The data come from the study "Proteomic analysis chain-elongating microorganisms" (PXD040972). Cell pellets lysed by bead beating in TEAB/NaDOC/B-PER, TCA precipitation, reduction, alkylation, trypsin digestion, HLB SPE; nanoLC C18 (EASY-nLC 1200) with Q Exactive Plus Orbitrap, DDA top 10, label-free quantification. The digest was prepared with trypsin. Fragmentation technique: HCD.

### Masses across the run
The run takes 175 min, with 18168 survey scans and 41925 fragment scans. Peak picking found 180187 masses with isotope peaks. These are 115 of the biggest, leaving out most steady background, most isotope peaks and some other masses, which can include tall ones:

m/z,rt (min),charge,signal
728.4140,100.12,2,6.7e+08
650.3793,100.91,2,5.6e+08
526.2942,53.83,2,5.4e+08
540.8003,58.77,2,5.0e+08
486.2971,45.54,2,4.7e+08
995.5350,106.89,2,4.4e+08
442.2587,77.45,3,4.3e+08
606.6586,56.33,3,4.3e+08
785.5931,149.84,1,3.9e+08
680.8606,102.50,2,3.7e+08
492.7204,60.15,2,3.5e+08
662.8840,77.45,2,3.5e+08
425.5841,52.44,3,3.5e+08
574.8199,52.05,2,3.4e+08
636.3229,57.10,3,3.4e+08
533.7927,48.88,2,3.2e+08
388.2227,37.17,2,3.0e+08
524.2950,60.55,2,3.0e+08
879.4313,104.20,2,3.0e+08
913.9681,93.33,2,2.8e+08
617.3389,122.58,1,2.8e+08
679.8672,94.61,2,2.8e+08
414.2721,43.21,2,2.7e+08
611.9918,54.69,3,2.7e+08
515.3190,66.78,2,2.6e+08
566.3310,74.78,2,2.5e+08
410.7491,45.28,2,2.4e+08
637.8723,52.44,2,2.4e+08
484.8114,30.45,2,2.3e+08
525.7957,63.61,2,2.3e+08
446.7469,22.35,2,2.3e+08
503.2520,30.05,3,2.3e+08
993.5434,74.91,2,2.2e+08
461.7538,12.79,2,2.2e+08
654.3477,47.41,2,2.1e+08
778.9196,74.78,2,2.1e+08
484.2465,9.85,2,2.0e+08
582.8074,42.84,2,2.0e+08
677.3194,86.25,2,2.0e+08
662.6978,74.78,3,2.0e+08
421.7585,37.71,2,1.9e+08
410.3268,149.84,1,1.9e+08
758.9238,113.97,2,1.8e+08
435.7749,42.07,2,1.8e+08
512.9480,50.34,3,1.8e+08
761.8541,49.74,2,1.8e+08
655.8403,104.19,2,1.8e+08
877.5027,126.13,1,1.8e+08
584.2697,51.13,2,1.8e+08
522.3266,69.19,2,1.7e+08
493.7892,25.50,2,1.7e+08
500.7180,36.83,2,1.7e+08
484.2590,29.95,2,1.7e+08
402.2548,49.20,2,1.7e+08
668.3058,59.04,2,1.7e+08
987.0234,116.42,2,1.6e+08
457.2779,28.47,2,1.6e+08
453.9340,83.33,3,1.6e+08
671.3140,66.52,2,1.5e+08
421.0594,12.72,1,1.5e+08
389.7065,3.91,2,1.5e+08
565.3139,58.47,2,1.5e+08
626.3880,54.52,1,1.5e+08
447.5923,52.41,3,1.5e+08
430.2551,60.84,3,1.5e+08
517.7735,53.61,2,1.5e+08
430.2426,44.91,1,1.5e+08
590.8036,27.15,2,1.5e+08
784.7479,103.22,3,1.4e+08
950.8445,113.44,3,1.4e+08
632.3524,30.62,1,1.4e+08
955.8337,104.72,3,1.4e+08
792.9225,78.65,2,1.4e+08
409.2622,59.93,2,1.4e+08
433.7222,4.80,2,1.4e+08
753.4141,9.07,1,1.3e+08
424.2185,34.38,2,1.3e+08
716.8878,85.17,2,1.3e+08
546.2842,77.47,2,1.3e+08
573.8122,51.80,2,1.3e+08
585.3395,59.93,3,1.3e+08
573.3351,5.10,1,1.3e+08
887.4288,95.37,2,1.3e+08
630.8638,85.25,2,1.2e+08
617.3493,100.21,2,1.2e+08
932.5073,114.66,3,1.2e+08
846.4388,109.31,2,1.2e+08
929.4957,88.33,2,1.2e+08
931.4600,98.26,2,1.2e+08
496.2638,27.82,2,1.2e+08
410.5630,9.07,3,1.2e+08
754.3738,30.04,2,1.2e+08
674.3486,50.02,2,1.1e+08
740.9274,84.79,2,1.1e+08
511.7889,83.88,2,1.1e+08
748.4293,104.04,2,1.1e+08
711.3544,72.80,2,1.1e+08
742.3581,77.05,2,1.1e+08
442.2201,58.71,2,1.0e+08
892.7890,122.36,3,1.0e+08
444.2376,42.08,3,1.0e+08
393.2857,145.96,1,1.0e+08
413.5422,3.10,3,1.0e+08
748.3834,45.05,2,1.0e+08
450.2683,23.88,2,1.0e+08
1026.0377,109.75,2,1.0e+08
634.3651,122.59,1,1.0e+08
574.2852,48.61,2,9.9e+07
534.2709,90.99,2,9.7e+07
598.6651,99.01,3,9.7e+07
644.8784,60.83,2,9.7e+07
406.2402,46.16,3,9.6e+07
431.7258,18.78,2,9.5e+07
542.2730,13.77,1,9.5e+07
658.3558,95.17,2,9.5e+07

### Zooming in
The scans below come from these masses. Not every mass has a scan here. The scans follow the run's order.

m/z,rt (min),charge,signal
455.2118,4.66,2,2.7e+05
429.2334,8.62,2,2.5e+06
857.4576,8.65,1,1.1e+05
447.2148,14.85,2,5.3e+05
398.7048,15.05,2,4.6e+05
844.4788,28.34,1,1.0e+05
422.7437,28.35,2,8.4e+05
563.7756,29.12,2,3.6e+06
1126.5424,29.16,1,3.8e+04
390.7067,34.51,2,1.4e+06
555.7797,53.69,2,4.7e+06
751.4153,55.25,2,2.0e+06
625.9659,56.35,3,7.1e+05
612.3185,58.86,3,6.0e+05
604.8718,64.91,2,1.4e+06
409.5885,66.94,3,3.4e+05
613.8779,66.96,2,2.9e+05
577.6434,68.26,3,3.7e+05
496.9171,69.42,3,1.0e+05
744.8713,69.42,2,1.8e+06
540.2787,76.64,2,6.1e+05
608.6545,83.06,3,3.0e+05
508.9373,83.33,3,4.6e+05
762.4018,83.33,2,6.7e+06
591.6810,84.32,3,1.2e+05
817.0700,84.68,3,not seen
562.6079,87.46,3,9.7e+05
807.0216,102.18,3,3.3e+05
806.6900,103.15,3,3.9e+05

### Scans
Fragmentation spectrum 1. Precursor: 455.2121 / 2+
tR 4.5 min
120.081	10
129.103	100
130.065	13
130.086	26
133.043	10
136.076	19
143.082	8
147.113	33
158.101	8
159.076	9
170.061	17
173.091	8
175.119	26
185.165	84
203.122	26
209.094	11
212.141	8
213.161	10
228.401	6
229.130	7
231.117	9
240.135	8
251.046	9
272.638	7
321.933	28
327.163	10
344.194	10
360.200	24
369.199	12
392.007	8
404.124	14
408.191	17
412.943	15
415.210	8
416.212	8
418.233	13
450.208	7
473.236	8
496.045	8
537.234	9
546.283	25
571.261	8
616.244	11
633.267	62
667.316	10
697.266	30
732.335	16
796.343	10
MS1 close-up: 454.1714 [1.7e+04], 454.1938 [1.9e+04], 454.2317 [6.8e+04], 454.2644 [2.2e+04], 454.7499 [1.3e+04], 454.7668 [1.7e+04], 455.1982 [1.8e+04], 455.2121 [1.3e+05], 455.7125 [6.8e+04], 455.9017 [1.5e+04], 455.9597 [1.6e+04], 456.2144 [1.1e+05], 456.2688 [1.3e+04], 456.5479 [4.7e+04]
Identified fragments:
y1-H2O 129.103
y1-NH3 130.086
imm. C(cam) 133.043
y1 147.113
a2 185.165
b2 213.161
y3-CH4SO 344.194
internal-C(+57.02)EN 404.124
y3 408.191
y4-CH4SO 473.236
y4 537.234
y5-CH4SO 633.267
y5 697.266
y6-CH4SO 732.335
y6 796.343
Hits:
1. LVC(+57.02)ENM(+15.99)K 99%

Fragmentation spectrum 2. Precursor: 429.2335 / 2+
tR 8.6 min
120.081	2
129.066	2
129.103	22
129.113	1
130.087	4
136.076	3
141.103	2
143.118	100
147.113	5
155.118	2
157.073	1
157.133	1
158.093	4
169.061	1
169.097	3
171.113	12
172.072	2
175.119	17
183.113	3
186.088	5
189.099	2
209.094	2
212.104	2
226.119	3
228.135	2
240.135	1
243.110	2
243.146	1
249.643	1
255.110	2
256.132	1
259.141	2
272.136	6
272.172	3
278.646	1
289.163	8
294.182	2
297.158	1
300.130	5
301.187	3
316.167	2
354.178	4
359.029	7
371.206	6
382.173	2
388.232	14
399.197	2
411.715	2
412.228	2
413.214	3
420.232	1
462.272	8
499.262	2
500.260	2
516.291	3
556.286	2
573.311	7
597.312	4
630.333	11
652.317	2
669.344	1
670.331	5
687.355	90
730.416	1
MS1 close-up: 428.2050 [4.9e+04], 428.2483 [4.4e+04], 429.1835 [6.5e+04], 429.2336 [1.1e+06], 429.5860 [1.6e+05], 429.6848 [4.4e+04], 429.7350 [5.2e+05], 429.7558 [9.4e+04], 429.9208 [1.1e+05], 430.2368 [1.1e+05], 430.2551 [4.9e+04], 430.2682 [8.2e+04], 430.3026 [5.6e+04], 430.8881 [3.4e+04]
Identified fragments:
imm. R 129.113
a2 143.118
y1-NH3 158.093
b2 171.113
internal-GGG 172.072
y1 175.119
internal-GQ 186.088
b3 228.135
internal-GGQ 243.110
y2-NH3 272.136
y5-NH3++ 278.646
y2 289.163
internal-GGGQ 300.130
y3-NH3 371.206
y3 388.232
internal-GQVN 399.197
precursor-H2O++ 420.232
y4-NH3 499.262
y4 516.291
y5-NH3 556.286
y5 573.311
y6 630.333
y7-NH3 670.331
y7 687.355
Hits:
1. GIGGGQVNR 99%

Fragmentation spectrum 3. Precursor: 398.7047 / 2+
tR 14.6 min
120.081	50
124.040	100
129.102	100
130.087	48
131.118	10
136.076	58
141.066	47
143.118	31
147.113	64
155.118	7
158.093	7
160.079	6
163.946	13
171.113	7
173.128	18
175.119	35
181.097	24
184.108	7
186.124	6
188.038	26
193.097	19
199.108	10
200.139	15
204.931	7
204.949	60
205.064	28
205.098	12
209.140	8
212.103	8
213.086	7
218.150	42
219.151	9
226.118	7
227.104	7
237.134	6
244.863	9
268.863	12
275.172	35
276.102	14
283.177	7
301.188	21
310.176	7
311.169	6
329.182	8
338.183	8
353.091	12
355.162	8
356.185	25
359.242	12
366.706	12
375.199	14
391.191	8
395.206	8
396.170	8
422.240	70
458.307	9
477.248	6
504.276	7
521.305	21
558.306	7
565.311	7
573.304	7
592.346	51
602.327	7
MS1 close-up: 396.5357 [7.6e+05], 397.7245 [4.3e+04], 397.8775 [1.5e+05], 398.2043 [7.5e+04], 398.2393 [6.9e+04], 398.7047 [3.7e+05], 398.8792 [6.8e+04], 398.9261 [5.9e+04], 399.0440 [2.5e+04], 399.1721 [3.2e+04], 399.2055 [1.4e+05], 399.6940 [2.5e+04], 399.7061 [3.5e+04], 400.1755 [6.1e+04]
Identified fragments:
imm. F 120.081
y1-H2O 129.102
y1-NH3 130.087
b2-CH4SO 141.066
y1 147.113
y2-H2O 200.139
b2 205.064
b3-CH4SO 212.103
y2 218.150
y2 iso1 219.151
y3 275.172
b3 276.102
b4-CH4SO 311.169
precursor-CH4SO++ 366.706
y4 422.240
y5 521.305
y6 592.346
Hits:
1. GM(+15.99)AVFGAK 99%

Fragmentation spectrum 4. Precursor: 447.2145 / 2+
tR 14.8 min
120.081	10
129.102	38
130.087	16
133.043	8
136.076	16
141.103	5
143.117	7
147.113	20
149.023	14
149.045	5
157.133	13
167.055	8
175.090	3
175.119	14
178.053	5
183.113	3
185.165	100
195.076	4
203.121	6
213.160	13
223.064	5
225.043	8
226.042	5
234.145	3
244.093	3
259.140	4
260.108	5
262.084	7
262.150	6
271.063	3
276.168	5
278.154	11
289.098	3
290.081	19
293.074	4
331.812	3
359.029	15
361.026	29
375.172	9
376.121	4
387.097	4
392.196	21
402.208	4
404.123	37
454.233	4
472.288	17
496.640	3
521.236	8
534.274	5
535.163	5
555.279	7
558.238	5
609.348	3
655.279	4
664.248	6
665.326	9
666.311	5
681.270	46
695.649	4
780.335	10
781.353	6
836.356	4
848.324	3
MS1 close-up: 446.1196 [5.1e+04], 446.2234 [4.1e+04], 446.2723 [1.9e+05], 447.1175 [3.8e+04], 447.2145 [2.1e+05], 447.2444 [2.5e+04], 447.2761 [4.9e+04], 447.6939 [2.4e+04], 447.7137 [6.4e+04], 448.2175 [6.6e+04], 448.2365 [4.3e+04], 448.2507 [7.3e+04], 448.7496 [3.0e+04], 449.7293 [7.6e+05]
Compared with scan 1, the neutral mass is about 16.00 Da lighter. Recurring here: scan 1's b2 and y1. Moved by the same mass: that scan's y3 to 392.196, y4 to 521.236, y5 to 681.270, y6 to 780.335.
Identified fragments:
y1-H2O 129.102
y1-NH3 130.087
imm. C(cam) 133.043
y1 147.113
a2 185.165
b2 213.160
y2 278.154
y3-NH3 375.172
y3 392.196
internal-C(+57.02)EN 404.123
y4 521.236
internal-C(+57.02)ENM 535.163
y5-NH3 664.248
y5 681.270
y6 780.335
Hits:
1. LVC(+57.02)ENMK 99%

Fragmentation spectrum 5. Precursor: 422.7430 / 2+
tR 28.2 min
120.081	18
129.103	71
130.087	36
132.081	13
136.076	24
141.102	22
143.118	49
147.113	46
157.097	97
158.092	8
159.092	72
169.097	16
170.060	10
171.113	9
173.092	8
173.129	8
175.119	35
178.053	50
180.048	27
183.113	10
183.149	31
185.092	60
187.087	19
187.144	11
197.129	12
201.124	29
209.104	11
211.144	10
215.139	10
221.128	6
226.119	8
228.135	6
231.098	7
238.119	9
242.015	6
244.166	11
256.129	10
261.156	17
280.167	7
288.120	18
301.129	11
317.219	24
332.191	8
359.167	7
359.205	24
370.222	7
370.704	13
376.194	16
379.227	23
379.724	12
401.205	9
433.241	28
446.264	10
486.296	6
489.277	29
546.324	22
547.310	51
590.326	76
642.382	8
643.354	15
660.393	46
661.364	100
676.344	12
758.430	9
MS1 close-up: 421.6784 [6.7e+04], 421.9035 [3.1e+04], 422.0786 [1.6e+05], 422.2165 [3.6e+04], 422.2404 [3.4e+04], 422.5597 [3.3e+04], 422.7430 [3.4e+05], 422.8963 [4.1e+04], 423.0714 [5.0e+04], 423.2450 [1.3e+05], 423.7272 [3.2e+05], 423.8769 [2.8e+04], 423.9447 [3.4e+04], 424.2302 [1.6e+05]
Identified fragments:
y1-H2O 129.103
y1-NH3 130.087
y1 147.113
a2 157.097
b2 185.092
b3-H2O 280.167
internal-TEG 288.120
y3 317.219
y7-H2O++ 370.222
y7++ 379.227
internal-LTEG 401.205
y4 446.264
y5 547.310
y6-H2O 642.382
y6 660.393
Hits:
1. SPLTEGIK 99%

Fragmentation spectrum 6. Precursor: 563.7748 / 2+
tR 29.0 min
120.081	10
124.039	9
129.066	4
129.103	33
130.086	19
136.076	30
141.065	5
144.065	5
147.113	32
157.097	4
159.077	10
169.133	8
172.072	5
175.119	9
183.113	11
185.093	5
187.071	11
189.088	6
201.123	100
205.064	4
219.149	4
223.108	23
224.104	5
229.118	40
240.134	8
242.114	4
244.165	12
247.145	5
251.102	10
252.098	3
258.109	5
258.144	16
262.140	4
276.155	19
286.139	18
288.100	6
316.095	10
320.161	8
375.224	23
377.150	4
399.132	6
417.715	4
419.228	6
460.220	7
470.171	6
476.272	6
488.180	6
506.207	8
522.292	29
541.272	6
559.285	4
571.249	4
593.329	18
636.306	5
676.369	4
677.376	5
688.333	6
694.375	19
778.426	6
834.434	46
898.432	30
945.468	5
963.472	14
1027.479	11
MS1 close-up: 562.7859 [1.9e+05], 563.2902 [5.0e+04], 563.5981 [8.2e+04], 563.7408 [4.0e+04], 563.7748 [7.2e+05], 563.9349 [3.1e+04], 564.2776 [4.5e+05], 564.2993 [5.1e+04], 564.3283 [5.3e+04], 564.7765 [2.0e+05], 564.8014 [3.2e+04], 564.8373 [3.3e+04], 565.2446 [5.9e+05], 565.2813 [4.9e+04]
Identified fragments:
imm. F 120.081
y1-H2O 129.103
y1-NH3 130.086
y1 147.113
internal-EG-CO 159.077
internal-EG 187.071
a2 201.123
internal-GM(+15.99) 205.064
internal-FV-CO 219.149
b2 229.118
internal-FV 247.145
a3 258.144
y2 276.155
b3 286.139
internal-TAF 320.161
y3 375.224
internal-GM(+15.99)TA 377.150
internal-TAFV 419.228
y4 522.292
y5 593.329
y6-H2O 676.369
b7-CH4SO 688.333
y6 694.375
y8-CH4SO 834.434
y8 898.432
y9-CH4SO 963.472
y9 1027.479
Hits:
1. VEGM(+15.99)TAFVEK 99%

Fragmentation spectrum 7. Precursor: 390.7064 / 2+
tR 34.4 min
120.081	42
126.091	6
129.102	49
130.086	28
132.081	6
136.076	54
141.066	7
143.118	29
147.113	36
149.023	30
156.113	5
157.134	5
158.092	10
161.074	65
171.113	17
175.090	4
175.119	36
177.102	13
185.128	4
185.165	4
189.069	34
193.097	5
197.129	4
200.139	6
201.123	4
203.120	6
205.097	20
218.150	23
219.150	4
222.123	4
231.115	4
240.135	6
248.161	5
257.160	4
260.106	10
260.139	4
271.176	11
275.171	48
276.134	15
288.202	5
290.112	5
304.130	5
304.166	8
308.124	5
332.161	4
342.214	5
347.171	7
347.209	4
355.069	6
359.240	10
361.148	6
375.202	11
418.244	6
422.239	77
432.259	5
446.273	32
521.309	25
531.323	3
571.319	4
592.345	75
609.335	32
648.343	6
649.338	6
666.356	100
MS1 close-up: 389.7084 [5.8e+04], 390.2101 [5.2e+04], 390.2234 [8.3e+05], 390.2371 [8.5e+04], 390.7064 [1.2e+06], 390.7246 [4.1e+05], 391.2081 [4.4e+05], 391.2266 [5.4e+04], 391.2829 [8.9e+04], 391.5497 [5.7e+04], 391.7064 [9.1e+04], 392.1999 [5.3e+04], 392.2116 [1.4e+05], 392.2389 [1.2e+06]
Against scan 3, this peptide measures about 16.00 Da lighter. The peaks in common include that scan's y1, y2, y3, y4, y5 and y6. Shifted by that mass: scan 3's b2 to 189.069, b3 to 260.106.
Identified fragments:
imm. F 120.081
y1-H2O 129.102
y1-NH3 130.086
internal-AV-CO 143.118
y1 147.113
a2 161.074
internal-AV 171.113
internal-FG-CO 177.102
b2 189.069
y2-H2O 200.139
y2-NH3 201.123
internal-FG 205.097
y2 218.150
y3-H2O 257.160
b3 260.106
y3 275.171
internal-FGA 276.134
internal-VFG 304.166
internal-AVFG 375.202
y4 422.239
y5 521.309
y6 592.345
Hits:
1. GMAVFGAK 99%

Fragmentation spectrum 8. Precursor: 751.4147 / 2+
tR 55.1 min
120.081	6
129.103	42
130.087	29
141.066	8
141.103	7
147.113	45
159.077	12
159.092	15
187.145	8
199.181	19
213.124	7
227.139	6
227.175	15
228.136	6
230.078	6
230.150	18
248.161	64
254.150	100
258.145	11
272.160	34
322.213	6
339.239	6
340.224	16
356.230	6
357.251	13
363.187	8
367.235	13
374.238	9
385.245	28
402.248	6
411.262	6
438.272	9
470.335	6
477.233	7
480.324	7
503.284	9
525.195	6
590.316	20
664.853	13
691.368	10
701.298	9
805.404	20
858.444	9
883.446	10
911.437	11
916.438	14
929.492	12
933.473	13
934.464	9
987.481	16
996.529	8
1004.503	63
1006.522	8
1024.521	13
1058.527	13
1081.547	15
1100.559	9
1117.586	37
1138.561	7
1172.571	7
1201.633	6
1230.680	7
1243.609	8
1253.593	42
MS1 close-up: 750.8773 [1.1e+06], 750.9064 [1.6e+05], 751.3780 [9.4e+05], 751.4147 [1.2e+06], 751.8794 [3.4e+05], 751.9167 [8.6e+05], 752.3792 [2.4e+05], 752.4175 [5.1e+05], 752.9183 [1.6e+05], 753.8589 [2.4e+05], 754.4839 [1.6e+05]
Identified fragments:
y1-H2O 129.103
y1-NH3 130.087
b2-H2O 141.066
y1 147.113
b2 159.077
internal-LL-CO 199.181
internal-LL 227.175
internal-QV 228.136
b3-H2O 254.150
b3 272.160
y3-H2O 356.230
a4 357.251
b4-H2O 367.235
y3 374.238
b4 385.245
b5-H2O 480.324
y4 503.284
y5 590.316
y6 691.368
y7 805.404
y8-NH3 916.438
y8 933.473
y9-NH3 987.481
y9 1004.503
y10-NH3 1100.559
y10 1117.586
y11 1230.680
Hits:
1. GTLLLAQNTSEQVK 99%

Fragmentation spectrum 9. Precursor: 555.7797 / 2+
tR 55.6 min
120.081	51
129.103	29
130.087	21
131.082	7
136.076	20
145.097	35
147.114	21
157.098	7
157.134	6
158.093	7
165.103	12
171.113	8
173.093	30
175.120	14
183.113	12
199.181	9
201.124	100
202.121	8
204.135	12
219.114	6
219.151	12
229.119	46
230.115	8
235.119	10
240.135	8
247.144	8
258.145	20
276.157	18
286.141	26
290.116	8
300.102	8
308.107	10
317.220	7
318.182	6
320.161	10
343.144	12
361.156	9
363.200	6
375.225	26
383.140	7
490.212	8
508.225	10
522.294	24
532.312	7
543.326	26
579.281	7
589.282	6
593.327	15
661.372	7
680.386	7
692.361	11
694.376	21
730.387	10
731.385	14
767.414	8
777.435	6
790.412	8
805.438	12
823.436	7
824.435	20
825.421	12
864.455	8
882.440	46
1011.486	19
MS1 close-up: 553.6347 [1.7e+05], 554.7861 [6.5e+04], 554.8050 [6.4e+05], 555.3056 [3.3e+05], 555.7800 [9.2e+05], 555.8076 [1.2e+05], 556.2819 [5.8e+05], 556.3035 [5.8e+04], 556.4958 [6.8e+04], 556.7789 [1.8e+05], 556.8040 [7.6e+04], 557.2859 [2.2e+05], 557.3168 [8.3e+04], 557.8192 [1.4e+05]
Against scan 6, the neutral mass is about 15.99 Da lighter. The peaks in common include scan 6's b2, b3, y1, y2, y3, y4, y5 and y6. Shifted by that mass: scan 6's y8 to 882.440, y9 to 1011.486.
Identified fragments:
imm. F 120.081
y1-H2O 129.103
y1-NH3 130.087
internal-TA-CO 145.097
y1 147.114
internal-TA 173.093
a2 201.124
internal-AF 219.114
internal-FV-CO 219.151
b2 229.119
internal-FV 247.144
a3 258.145
y2 276.157
b3 286.141
internal-GMT 290.116
internal-AFV 318.182
internal-TAF 320.161
internal-GMTA 361.156
y3 375.225
y4 522.294
y5 593.327
y6 694.376
y7 825.421
y8 882.440
y9 1011.486
Hits:
1. VEGMTAFVEK 99%

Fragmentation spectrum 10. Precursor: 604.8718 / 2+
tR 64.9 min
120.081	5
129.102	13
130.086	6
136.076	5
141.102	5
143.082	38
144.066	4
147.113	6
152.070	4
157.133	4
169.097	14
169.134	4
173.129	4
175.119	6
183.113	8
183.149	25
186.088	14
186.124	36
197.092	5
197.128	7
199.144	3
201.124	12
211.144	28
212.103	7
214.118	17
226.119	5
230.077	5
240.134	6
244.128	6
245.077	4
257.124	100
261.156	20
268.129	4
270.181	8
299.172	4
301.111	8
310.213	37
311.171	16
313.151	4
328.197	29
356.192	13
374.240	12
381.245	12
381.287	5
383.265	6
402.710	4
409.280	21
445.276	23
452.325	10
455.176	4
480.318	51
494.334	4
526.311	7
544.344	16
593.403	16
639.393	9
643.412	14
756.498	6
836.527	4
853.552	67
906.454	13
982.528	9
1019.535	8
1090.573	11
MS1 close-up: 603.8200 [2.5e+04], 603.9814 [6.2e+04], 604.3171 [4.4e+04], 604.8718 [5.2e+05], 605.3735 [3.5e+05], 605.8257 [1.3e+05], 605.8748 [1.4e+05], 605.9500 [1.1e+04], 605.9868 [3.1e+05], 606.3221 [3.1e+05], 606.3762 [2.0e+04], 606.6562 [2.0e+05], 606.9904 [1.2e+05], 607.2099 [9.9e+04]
Identified fragments:
y1-H2O 129.102
y1-NH3 130.086
b2 143.082
y1 147.113
y2-NH3 244.128
b3 257.124
y2 261.156
internal-VVA 270.181
internal-AIN 299.172
internal-VPI 310.213
internal-NVP 311.171
a4 328.197
b4 356.192
y3 374.240
internal-IVVA 383.265
internal-VPIV 409.280
y4 445.276
internal-PIVVA 480.318
y5 544.344
internal-PIVVAI 593.403
y6 643.412
y7 756.498
y8-NH3 836.527
y8 853.552
Hits:
1. AANVPIVVAINK 99%

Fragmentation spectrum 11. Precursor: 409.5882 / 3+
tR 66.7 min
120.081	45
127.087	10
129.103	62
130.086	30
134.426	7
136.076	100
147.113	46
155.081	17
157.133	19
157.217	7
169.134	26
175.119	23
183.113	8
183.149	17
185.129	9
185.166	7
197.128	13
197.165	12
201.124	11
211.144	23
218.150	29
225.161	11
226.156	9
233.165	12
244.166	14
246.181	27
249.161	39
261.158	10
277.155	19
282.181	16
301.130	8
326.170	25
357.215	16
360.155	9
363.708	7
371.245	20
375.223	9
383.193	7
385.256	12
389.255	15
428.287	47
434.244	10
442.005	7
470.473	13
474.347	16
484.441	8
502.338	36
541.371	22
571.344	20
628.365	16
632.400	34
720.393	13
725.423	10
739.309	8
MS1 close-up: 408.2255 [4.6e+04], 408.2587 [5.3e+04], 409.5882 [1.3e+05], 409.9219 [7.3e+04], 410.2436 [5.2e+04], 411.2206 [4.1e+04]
Identified fragments:
imm. F 120.081
y1-H2O 129.103
y1-NH3 130.086
y1 147.113
b2-NH3 225.161
y2 246.181
internal-PVE 326.170
y3-H2O 357.215
b3-H2O 371.245
y3 375.223
internal-GPVE 383.193
b3 389.255
a4 474.347
b4 502.338
y5 571.344
y6 628.365
y7 725.423
Hits:
1. KLFIPGPVEVK 99%

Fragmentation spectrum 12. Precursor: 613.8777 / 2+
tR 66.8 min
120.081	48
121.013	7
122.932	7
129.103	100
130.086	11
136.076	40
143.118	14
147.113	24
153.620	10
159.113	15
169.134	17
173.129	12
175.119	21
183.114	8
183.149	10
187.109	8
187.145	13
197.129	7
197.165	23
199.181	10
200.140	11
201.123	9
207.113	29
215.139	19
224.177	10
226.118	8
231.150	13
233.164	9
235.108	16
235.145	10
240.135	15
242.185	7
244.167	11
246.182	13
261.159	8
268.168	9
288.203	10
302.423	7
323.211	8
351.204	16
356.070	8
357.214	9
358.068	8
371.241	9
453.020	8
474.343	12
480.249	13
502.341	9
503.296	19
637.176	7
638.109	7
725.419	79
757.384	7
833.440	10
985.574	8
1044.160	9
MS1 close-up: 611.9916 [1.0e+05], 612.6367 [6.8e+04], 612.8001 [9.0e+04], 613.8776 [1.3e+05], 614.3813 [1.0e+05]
Same neutral mass as scan 11, at another charge and at about the same time. The peaks in common include that scan's b4, y1, y2 and y7.
Identified fragments:
imm. F 120.081
y1-H2O 129.103
y1-NH3 130.086
y1 147.113
b2-H2O 224.177
b2 242.185
y2 246.182
internal-IPG 268.168
internal-PGPV 351.204
y3-H2O 357.214
b3-H2O 371.241
a4 474.343
internal-PGPVE 480.249
b4 502.341
y7 725.419
y9 985.574
Hits:
1. KLFIPGPVEVK 90%

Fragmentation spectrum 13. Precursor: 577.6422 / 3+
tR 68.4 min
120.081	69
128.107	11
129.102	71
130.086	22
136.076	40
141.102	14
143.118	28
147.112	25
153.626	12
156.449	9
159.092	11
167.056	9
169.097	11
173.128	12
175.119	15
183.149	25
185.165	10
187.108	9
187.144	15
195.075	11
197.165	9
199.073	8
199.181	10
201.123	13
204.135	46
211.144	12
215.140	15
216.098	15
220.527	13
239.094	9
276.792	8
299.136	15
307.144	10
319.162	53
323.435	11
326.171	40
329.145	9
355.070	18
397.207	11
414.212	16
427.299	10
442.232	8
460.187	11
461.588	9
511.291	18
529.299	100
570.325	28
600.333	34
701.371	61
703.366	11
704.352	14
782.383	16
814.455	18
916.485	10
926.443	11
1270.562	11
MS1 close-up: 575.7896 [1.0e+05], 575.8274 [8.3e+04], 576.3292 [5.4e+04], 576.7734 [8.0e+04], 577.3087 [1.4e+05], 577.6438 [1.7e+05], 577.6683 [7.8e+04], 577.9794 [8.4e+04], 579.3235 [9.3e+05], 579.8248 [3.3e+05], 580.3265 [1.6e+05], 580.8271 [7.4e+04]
Identified fragments:
y1-H2O 129.102
y1-NH3 130.086
y1 147.112
y2-NH3 187.108
y2 204.135
y3 319.162
internal-PID 326.171
internal-NVD 329.145
internal-APID 397.207
b8-H2O++ 442.232
internal-NVDM 460.187
y5-H2O 511.291
y5 529.299
b5 570.325
y6 600.333
b6 701.371
b7 814.455
y9 916.485
Hits:
1. KINVDMISQTAPIDGK at M+1 99%

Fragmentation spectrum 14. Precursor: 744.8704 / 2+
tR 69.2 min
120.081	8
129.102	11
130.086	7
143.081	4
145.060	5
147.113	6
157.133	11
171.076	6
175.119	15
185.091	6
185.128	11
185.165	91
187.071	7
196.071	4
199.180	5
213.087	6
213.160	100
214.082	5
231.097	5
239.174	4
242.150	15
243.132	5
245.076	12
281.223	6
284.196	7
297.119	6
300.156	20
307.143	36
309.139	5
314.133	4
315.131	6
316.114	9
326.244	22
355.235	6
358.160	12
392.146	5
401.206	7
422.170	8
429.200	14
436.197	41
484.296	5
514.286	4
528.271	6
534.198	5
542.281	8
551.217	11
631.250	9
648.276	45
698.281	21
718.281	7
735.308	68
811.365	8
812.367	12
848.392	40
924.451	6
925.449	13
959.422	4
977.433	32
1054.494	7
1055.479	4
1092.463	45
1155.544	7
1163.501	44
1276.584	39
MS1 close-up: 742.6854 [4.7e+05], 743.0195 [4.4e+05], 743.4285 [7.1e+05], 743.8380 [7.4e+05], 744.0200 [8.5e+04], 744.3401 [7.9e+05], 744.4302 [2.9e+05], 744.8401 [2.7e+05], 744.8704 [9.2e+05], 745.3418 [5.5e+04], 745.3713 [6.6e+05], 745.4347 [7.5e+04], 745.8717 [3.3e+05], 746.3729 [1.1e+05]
Identified fragments:
internal-LA-CO 157.133
y1 175.119
internal-SP 185.091
internal-LA 185.128
a2 185.165
internal-AD 187.071
internal-PD 213.087
b2 213.160
internal-EI 243.132
internal-DE 245.076
internal-VLA 284.196
internal-LAD 300.156
internal-PDT 314.133
internal-ADE 316.114
b3 326.244
internal-DEI 358.160
internal-LADE 429.200
y3 436.197
y4-NH3 534.198
y5-NH3 631.250
y5 648.276
y6-NH3 718.281
y6 735.308
y7 848.392
y8-H2O 959.422
y8 977.433
y9 1092.463
y10 1163.501
y11 1276.584
Hits:
1. IVLADEISPDTC(+57.02)R 99%

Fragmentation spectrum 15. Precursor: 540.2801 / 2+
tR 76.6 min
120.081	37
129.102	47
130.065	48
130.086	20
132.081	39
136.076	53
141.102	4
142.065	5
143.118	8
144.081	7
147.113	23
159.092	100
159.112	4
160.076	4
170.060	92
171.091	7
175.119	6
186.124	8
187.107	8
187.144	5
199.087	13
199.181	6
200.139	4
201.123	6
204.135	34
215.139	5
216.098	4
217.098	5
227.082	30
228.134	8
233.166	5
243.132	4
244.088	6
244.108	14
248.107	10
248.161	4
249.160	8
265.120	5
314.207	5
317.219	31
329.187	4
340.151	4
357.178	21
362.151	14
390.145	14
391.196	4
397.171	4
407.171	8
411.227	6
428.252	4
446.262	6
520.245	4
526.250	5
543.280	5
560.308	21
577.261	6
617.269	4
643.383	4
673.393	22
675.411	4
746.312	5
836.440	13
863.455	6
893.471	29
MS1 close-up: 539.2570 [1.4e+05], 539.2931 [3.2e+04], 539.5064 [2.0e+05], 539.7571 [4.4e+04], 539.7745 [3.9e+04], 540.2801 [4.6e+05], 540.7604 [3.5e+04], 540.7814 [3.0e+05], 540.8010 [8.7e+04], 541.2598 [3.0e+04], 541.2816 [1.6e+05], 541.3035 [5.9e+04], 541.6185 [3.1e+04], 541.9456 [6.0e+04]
Identified fragments:
y1-H2O 129.102
y1-NH3 130.086
imm. Y 136.076
y1 147.113
imm. W 159.092
y2-H2O 186.124
y2-NH3 187.107
internal-IN-CO 200.139
y2 204.135
internal-EL-CO 215.139
internal-IN 228.134
internal-EL 243.132
b2 244.108
y3 317.219
internal-INE 357.178
internal-YIN 391.196
b3 407.171
y4-H2O 428.252
y4 446.262
internal-YINE 520.245
y5-NH3 543.280
y5 560.308
b5-NH3 617.269
y6 673.393
b6-NH3 746.312
y8 893.471
Hits:
1. WGYINELGK 99%

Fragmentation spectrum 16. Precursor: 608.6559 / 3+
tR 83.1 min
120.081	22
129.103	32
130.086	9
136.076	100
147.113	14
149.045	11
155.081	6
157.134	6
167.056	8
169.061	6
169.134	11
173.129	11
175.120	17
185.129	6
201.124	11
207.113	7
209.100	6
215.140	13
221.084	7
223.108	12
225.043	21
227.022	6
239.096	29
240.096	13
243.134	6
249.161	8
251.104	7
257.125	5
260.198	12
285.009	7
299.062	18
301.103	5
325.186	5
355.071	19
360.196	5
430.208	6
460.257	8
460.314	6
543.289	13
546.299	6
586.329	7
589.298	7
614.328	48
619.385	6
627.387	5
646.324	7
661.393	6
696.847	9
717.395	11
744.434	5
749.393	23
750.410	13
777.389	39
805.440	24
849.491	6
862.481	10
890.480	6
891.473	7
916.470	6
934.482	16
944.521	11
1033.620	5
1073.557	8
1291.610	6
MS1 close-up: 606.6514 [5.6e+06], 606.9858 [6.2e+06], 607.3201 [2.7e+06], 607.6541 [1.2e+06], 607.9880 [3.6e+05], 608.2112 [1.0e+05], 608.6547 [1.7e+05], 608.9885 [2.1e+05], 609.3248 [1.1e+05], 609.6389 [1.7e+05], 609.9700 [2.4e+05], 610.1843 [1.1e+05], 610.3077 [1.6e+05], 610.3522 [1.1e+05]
Identified fragments:
y1-H2O 129.103
y1-NH3 130.086
imm. Y 136.076
y1 147.113
y2 260.198
b4 430.208
y4 460.314
b5 543.289
a6 586.329
b6 614.328
y6 661.393
a7 749.393
b7 777.389
y8 805.440
a8 862.481
b8 890.480
y9-H2O 916.470
y9 934.482
Hits:
1. RGDTIAYIEGSSNSILK 99%

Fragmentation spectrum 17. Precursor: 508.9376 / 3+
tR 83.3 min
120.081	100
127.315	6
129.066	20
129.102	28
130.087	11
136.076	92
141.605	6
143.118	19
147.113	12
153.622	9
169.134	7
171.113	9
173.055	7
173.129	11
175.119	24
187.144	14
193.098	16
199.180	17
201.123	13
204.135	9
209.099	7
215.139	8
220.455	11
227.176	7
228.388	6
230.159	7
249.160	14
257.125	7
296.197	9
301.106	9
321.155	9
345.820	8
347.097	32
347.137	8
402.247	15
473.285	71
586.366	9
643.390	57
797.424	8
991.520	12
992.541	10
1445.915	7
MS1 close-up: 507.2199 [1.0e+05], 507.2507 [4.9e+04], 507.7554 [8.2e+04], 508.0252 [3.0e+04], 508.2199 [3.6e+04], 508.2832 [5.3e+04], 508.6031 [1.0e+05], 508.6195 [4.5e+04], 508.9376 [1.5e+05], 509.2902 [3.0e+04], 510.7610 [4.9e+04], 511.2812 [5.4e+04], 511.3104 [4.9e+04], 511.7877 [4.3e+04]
Identified fragments:
b2 129.066
imm. Y 136.076
internal-IG-CO 143.118
internal-IG 171.113
y1 175.119
b3 257.125
y3 402.247
y4 473.285
y5 586.366
y6 643.390
Hits:
1. GAQYIGAGYGIANIR at M+1 99%

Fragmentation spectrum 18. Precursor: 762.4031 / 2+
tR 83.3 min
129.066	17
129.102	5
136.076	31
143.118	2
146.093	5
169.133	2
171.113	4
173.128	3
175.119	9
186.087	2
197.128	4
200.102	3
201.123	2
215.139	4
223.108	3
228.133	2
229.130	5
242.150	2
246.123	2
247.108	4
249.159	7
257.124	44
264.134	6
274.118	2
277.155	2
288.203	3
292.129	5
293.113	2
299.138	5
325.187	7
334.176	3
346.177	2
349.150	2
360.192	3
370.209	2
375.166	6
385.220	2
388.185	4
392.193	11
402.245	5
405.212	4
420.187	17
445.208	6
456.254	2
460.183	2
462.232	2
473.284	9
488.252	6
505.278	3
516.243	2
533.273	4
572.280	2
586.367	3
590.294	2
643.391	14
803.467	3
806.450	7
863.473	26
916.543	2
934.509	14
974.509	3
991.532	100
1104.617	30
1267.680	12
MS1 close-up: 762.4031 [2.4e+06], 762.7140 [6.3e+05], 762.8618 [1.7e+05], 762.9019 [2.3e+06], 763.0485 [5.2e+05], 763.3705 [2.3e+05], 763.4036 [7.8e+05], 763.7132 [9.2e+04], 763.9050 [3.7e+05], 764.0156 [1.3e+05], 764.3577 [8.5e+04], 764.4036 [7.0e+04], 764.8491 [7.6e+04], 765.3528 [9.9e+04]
Identified fragments:
b2 129.066
imm. Y 136.076
internal-IG-CO 143.118
internal-IG 171.113
y1 175.119
internal-AN 186.087
internal-AQ 200.102
internal-NI 228.133
a3 229.130
internal-IGA 242.150
internal-YI-CO 249.159
b3 257.124
internal-QY-CO 264.134
internal-YI 277.155
y2 288.203
internal-QY 292.129
internal-YIG 334.176
internal-GAGY 349.150
y3-NH3 385.220
a4 392.193
y3 402.245
internal-QYI 405.212
b4 420.187
y4-NH3 456.254
internal-QYIG 462.232
y4 473.284
a5 505.278
b5-NH3 516.243
b5 533.273
b6-H2O 572.280
y5 586.367
b6 590.294
y6 643.391
y7 806.450
y8 863.473
y9 934.509
y10-NH3 974.509
y10 991.532
y11 1104.617
y12 1267.680
Hits:
1. GAQYIGAGYGIANIR 99%

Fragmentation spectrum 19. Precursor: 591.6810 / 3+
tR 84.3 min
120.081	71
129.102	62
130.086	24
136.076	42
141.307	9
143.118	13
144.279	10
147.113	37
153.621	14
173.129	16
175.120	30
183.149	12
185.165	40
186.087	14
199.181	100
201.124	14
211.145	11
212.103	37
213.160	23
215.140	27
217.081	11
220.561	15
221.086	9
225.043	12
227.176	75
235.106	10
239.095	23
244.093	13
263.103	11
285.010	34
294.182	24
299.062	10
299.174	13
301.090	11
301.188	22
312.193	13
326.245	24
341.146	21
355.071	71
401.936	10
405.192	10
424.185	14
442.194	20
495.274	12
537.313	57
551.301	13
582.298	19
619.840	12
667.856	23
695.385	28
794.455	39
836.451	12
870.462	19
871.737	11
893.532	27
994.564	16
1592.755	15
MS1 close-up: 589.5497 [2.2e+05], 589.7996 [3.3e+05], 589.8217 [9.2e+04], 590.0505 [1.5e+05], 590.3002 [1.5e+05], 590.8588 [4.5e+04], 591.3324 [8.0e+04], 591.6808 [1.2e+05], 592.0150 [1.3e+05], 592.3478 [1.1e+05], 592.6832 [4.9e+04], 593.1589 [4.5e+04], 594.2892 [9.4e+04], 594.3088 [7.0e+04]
Identified fragments:
y1-H2O 129.102
y1-NH3 130.086
y1 147.113
a2 199.181
b2 227.176
y3 301.188
b3 326.245
internal-PNE 341.146
internal-PNET 442.194
y5 495.274
y6 582.298
y13++ 667.856
y7 695.385
y8 794.455
y9 893.532
y10 994.564
Hits:
1. IIVLPNETVVLSGHGPK 99%

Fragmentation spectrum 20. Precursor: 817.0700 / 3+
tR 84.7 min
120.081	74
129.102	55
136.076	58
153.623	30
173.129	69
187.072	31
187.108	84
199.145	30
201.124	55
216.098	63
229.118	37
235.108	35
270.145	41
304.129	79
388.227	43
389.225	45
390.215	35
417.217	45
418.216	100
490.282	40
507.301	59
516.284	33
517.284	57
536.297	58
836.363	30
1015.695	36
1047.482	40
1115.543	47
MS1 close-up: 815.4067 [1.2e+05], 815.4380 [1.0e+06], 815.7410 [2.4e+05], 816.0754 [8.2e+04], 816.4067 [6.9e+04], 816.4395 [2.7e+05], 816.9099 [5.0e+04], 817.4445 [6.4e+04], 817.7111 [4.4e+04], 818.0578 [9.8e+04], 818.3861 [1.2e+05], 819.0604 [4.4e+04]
Identified fragments: nothing assigned
Hits: no confident match

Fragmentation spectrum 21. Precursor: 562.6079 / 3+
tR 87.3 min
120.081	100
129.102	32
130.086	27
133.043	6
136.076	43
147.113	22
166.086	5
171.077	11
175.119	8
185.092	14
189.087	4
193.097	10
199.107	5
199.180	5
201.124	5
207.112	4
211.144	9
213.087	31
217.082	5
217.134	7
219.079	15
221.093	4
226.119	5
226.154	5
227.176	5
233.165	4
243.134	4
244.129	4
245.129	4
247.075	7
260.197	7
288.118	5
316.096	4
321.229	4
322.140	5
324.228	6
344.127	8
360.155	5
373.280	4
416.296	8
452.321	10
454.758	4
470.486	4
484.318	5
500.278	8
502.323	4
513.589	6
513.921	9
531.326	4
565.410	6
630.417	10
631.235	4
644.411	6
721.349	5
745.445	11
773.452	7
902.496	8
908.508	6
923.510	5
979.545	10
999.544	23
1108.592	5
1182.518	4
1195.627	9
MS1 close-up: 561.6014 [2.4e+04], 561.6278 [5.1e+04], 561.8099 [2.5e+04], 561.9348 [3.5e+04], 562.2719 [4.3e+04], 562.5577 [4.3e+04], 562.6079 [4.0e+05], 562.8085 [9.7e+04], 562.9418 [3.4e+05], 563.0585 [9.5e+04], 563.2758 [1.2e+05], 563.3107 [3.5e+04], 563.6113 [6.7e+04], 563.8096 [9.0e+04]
Identified fragments:
imm. F 120.081
y1-H2O 129.102
y1-NH3 130.086
imm. Y 136.076
y1 147.113
internal-PD-CO 185.092
internal-SE-CO 189.087
internal-LI-CO 199.180
internal-PD 213.087
internal-SE 217.082
a2 217.134
internal-MS 219.079
internal-LI 227.176
internal-EL 243.134
internal-DK 244.129
b2 245.129
internal-DM 247.075
y2 260.197
internal-SEA 288.118
internal-PDM 344.127
b3 360.155
y3 373.280
y7++ 454.758
y4-H2O 484.318
y4 502.323
y13+++ 513.589
y13+++ iso1 513.921
y5 630.417
internal-PDMSEA 631.235
y12++ 721.349
y6 745.445
y7 908.508
y8 979.545
y9 1108.592
y10 1195.627
Hits:
1. FPDMSEAYDKELIK 99%

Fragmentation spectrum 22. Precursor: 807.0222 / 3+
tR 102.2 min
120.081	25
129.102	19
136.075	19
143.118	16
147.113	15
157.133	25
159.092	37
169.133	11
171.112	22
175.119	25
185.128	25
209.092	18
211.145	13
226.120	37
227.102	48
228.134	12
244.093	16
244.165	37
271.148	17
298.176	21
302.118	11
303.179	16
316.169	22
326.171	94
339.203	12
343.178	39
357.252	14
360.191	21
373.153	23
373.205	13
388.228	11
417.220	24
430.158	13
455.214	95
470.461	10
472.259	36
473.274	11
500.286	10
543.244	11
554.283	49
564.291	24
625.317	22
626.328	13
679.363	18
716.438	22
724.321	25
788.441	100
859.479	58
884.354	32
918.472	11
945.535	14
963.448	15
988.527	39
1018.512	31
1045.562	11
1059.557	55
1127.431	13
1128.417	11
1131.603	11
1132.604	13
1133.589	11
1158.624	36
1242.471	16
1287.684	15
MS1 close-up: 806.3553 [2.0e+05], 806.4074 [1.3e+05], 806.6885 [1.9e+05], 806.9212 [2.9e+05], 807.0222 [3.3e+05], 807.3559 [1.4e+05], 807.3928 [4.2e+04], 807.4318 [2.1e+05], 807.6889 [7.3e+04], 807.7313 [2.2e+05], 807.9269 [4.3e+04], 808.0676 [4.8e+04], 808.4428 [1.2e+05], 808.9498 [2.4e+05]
Identified fragments:
imm. F 120.081
a2 157.133
y1 175.119
b2 185.128
y2 303.179
b3 316.169
y3 417.220
y4 564.291
y5 724.321
y6 884.354
b10 963.448
y8 1127.431
y9 1242.471
Hits:
1. IAMAPM(+15.99)GAFGLVDNEC(+57.02)C(+57.02)FNQR at M+2 95%

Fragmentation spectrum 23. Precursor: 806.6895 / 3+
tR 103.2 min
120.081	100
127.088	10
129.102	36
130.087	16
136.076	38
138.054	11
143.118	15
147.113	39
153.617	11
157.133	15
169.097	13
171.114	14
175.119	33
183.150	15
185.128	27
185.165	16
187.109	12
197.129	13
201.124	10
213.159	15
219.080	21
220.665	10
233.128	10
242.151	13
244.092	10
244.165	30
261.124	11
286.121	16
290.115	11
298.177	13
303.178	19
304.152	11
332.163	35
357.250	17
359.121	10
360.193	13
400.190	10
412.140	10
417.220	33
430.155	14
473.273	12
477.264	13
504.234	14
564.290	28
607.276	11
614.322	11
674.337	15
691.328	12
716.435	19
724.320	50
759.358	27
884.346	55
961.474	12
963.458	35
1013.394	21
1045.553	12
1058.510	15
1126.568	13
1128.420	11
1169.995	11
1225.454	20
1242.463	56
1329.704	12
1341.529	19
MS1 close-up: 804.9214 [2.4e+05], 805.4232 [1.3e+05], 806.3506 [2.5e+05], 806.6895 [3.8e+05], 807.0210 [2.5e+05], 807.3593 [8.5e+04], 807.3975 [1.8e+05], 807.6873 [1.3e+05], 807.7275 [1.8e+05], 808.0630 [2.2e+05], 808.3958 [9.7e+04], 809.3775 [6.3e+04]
Identified fragments:
imm. F 120.081
internal-GL-CO 143.118
a2 157.133
internal-AP 169.097
internal-GL 171.114
y1 175.119
b2 185.128
internal-LV-CO 185.165
internal-LV 213.159
internal-AM(+15.99) 219.080
internal-NE 244.092
internal-PMG 286.121
internal-AM(+15.99)A 290.115
y2 303.178
b3 332.163
internal-DNE 359.121
y3-NH3 400.190
y3 417.220
y4 564.290
y5 724.320
b8 759.358
y6 884.346
y7 1013.394
b11-H2O 1058.510
y9 1242.463
y10 1341.529
Hits:
1. IAM(+15.99)APMGAFGLVDNEC(+57.02)C(+57.02)FNQR at M+1 90%
2. IAMAPM(+15.99)GAFGLVDNEC(+57.02)C(+57.02)FNQR at M+1 5%

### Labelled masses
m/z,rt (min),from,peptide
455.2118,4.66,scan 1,LVC(+57.02)ENM(+15.99)K
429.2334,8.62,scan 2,GIGGGQVNR
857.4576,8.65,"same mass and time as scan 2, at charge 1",GIGGGQVNR
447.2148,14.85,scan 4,LVC(+57.02)ENMK
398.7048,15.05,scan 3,GM(+15.99)AVFGAK
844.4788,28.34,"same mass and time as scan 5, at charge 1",SPLTEGIK
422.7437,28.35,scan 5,SPLTEGIK
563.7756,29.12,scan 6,VEGM(+15.99)TAFVEK
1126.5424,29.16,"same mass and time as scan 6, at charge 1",VEGM(+15.99)TAFVEK
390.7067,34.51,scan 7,GMAVFGAK
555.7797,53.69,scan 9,VEGMTAFVEK
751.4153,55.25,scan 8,GTLLLAQNTSEQVK
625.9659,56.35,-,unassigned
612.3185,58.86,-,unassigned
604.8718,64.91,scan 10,AANVPIVVAINK
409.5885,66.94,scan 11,KLFIPGPVEVK
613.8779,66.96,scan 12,KLFIPGPVEVK
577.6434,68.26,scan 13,KINVDMISQTAPIDGK at M+1
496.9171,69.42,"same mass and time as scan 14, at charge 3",IVLADEISPDTC(+57.02)R
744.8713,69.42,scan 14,IVLADEISPDTC(+57.02)R
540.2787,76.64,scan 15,WGYINELGK
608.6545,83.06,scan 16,RGDTIAYIEGSSNSILK
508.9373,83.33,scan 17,GAQYIGAGYGIANIR at M+1
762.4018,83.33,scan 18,GAQYIGAGYGIANIR
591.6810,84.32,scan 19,IIVLPNETVVLSGHGPK
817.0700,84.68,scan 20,unassigned
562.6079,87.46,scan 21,FPDMSEAYDKELIK
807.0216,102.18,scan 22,IAMAPM(+15.99)GAFGLVDNEC(+57.02)C(+57.02)FNQR at M+2
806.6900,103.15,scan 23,IAM(+15.99)APMGAFGLVDNEC(+57.02)C(+57.02)FNQR at M+1 (site uncertain)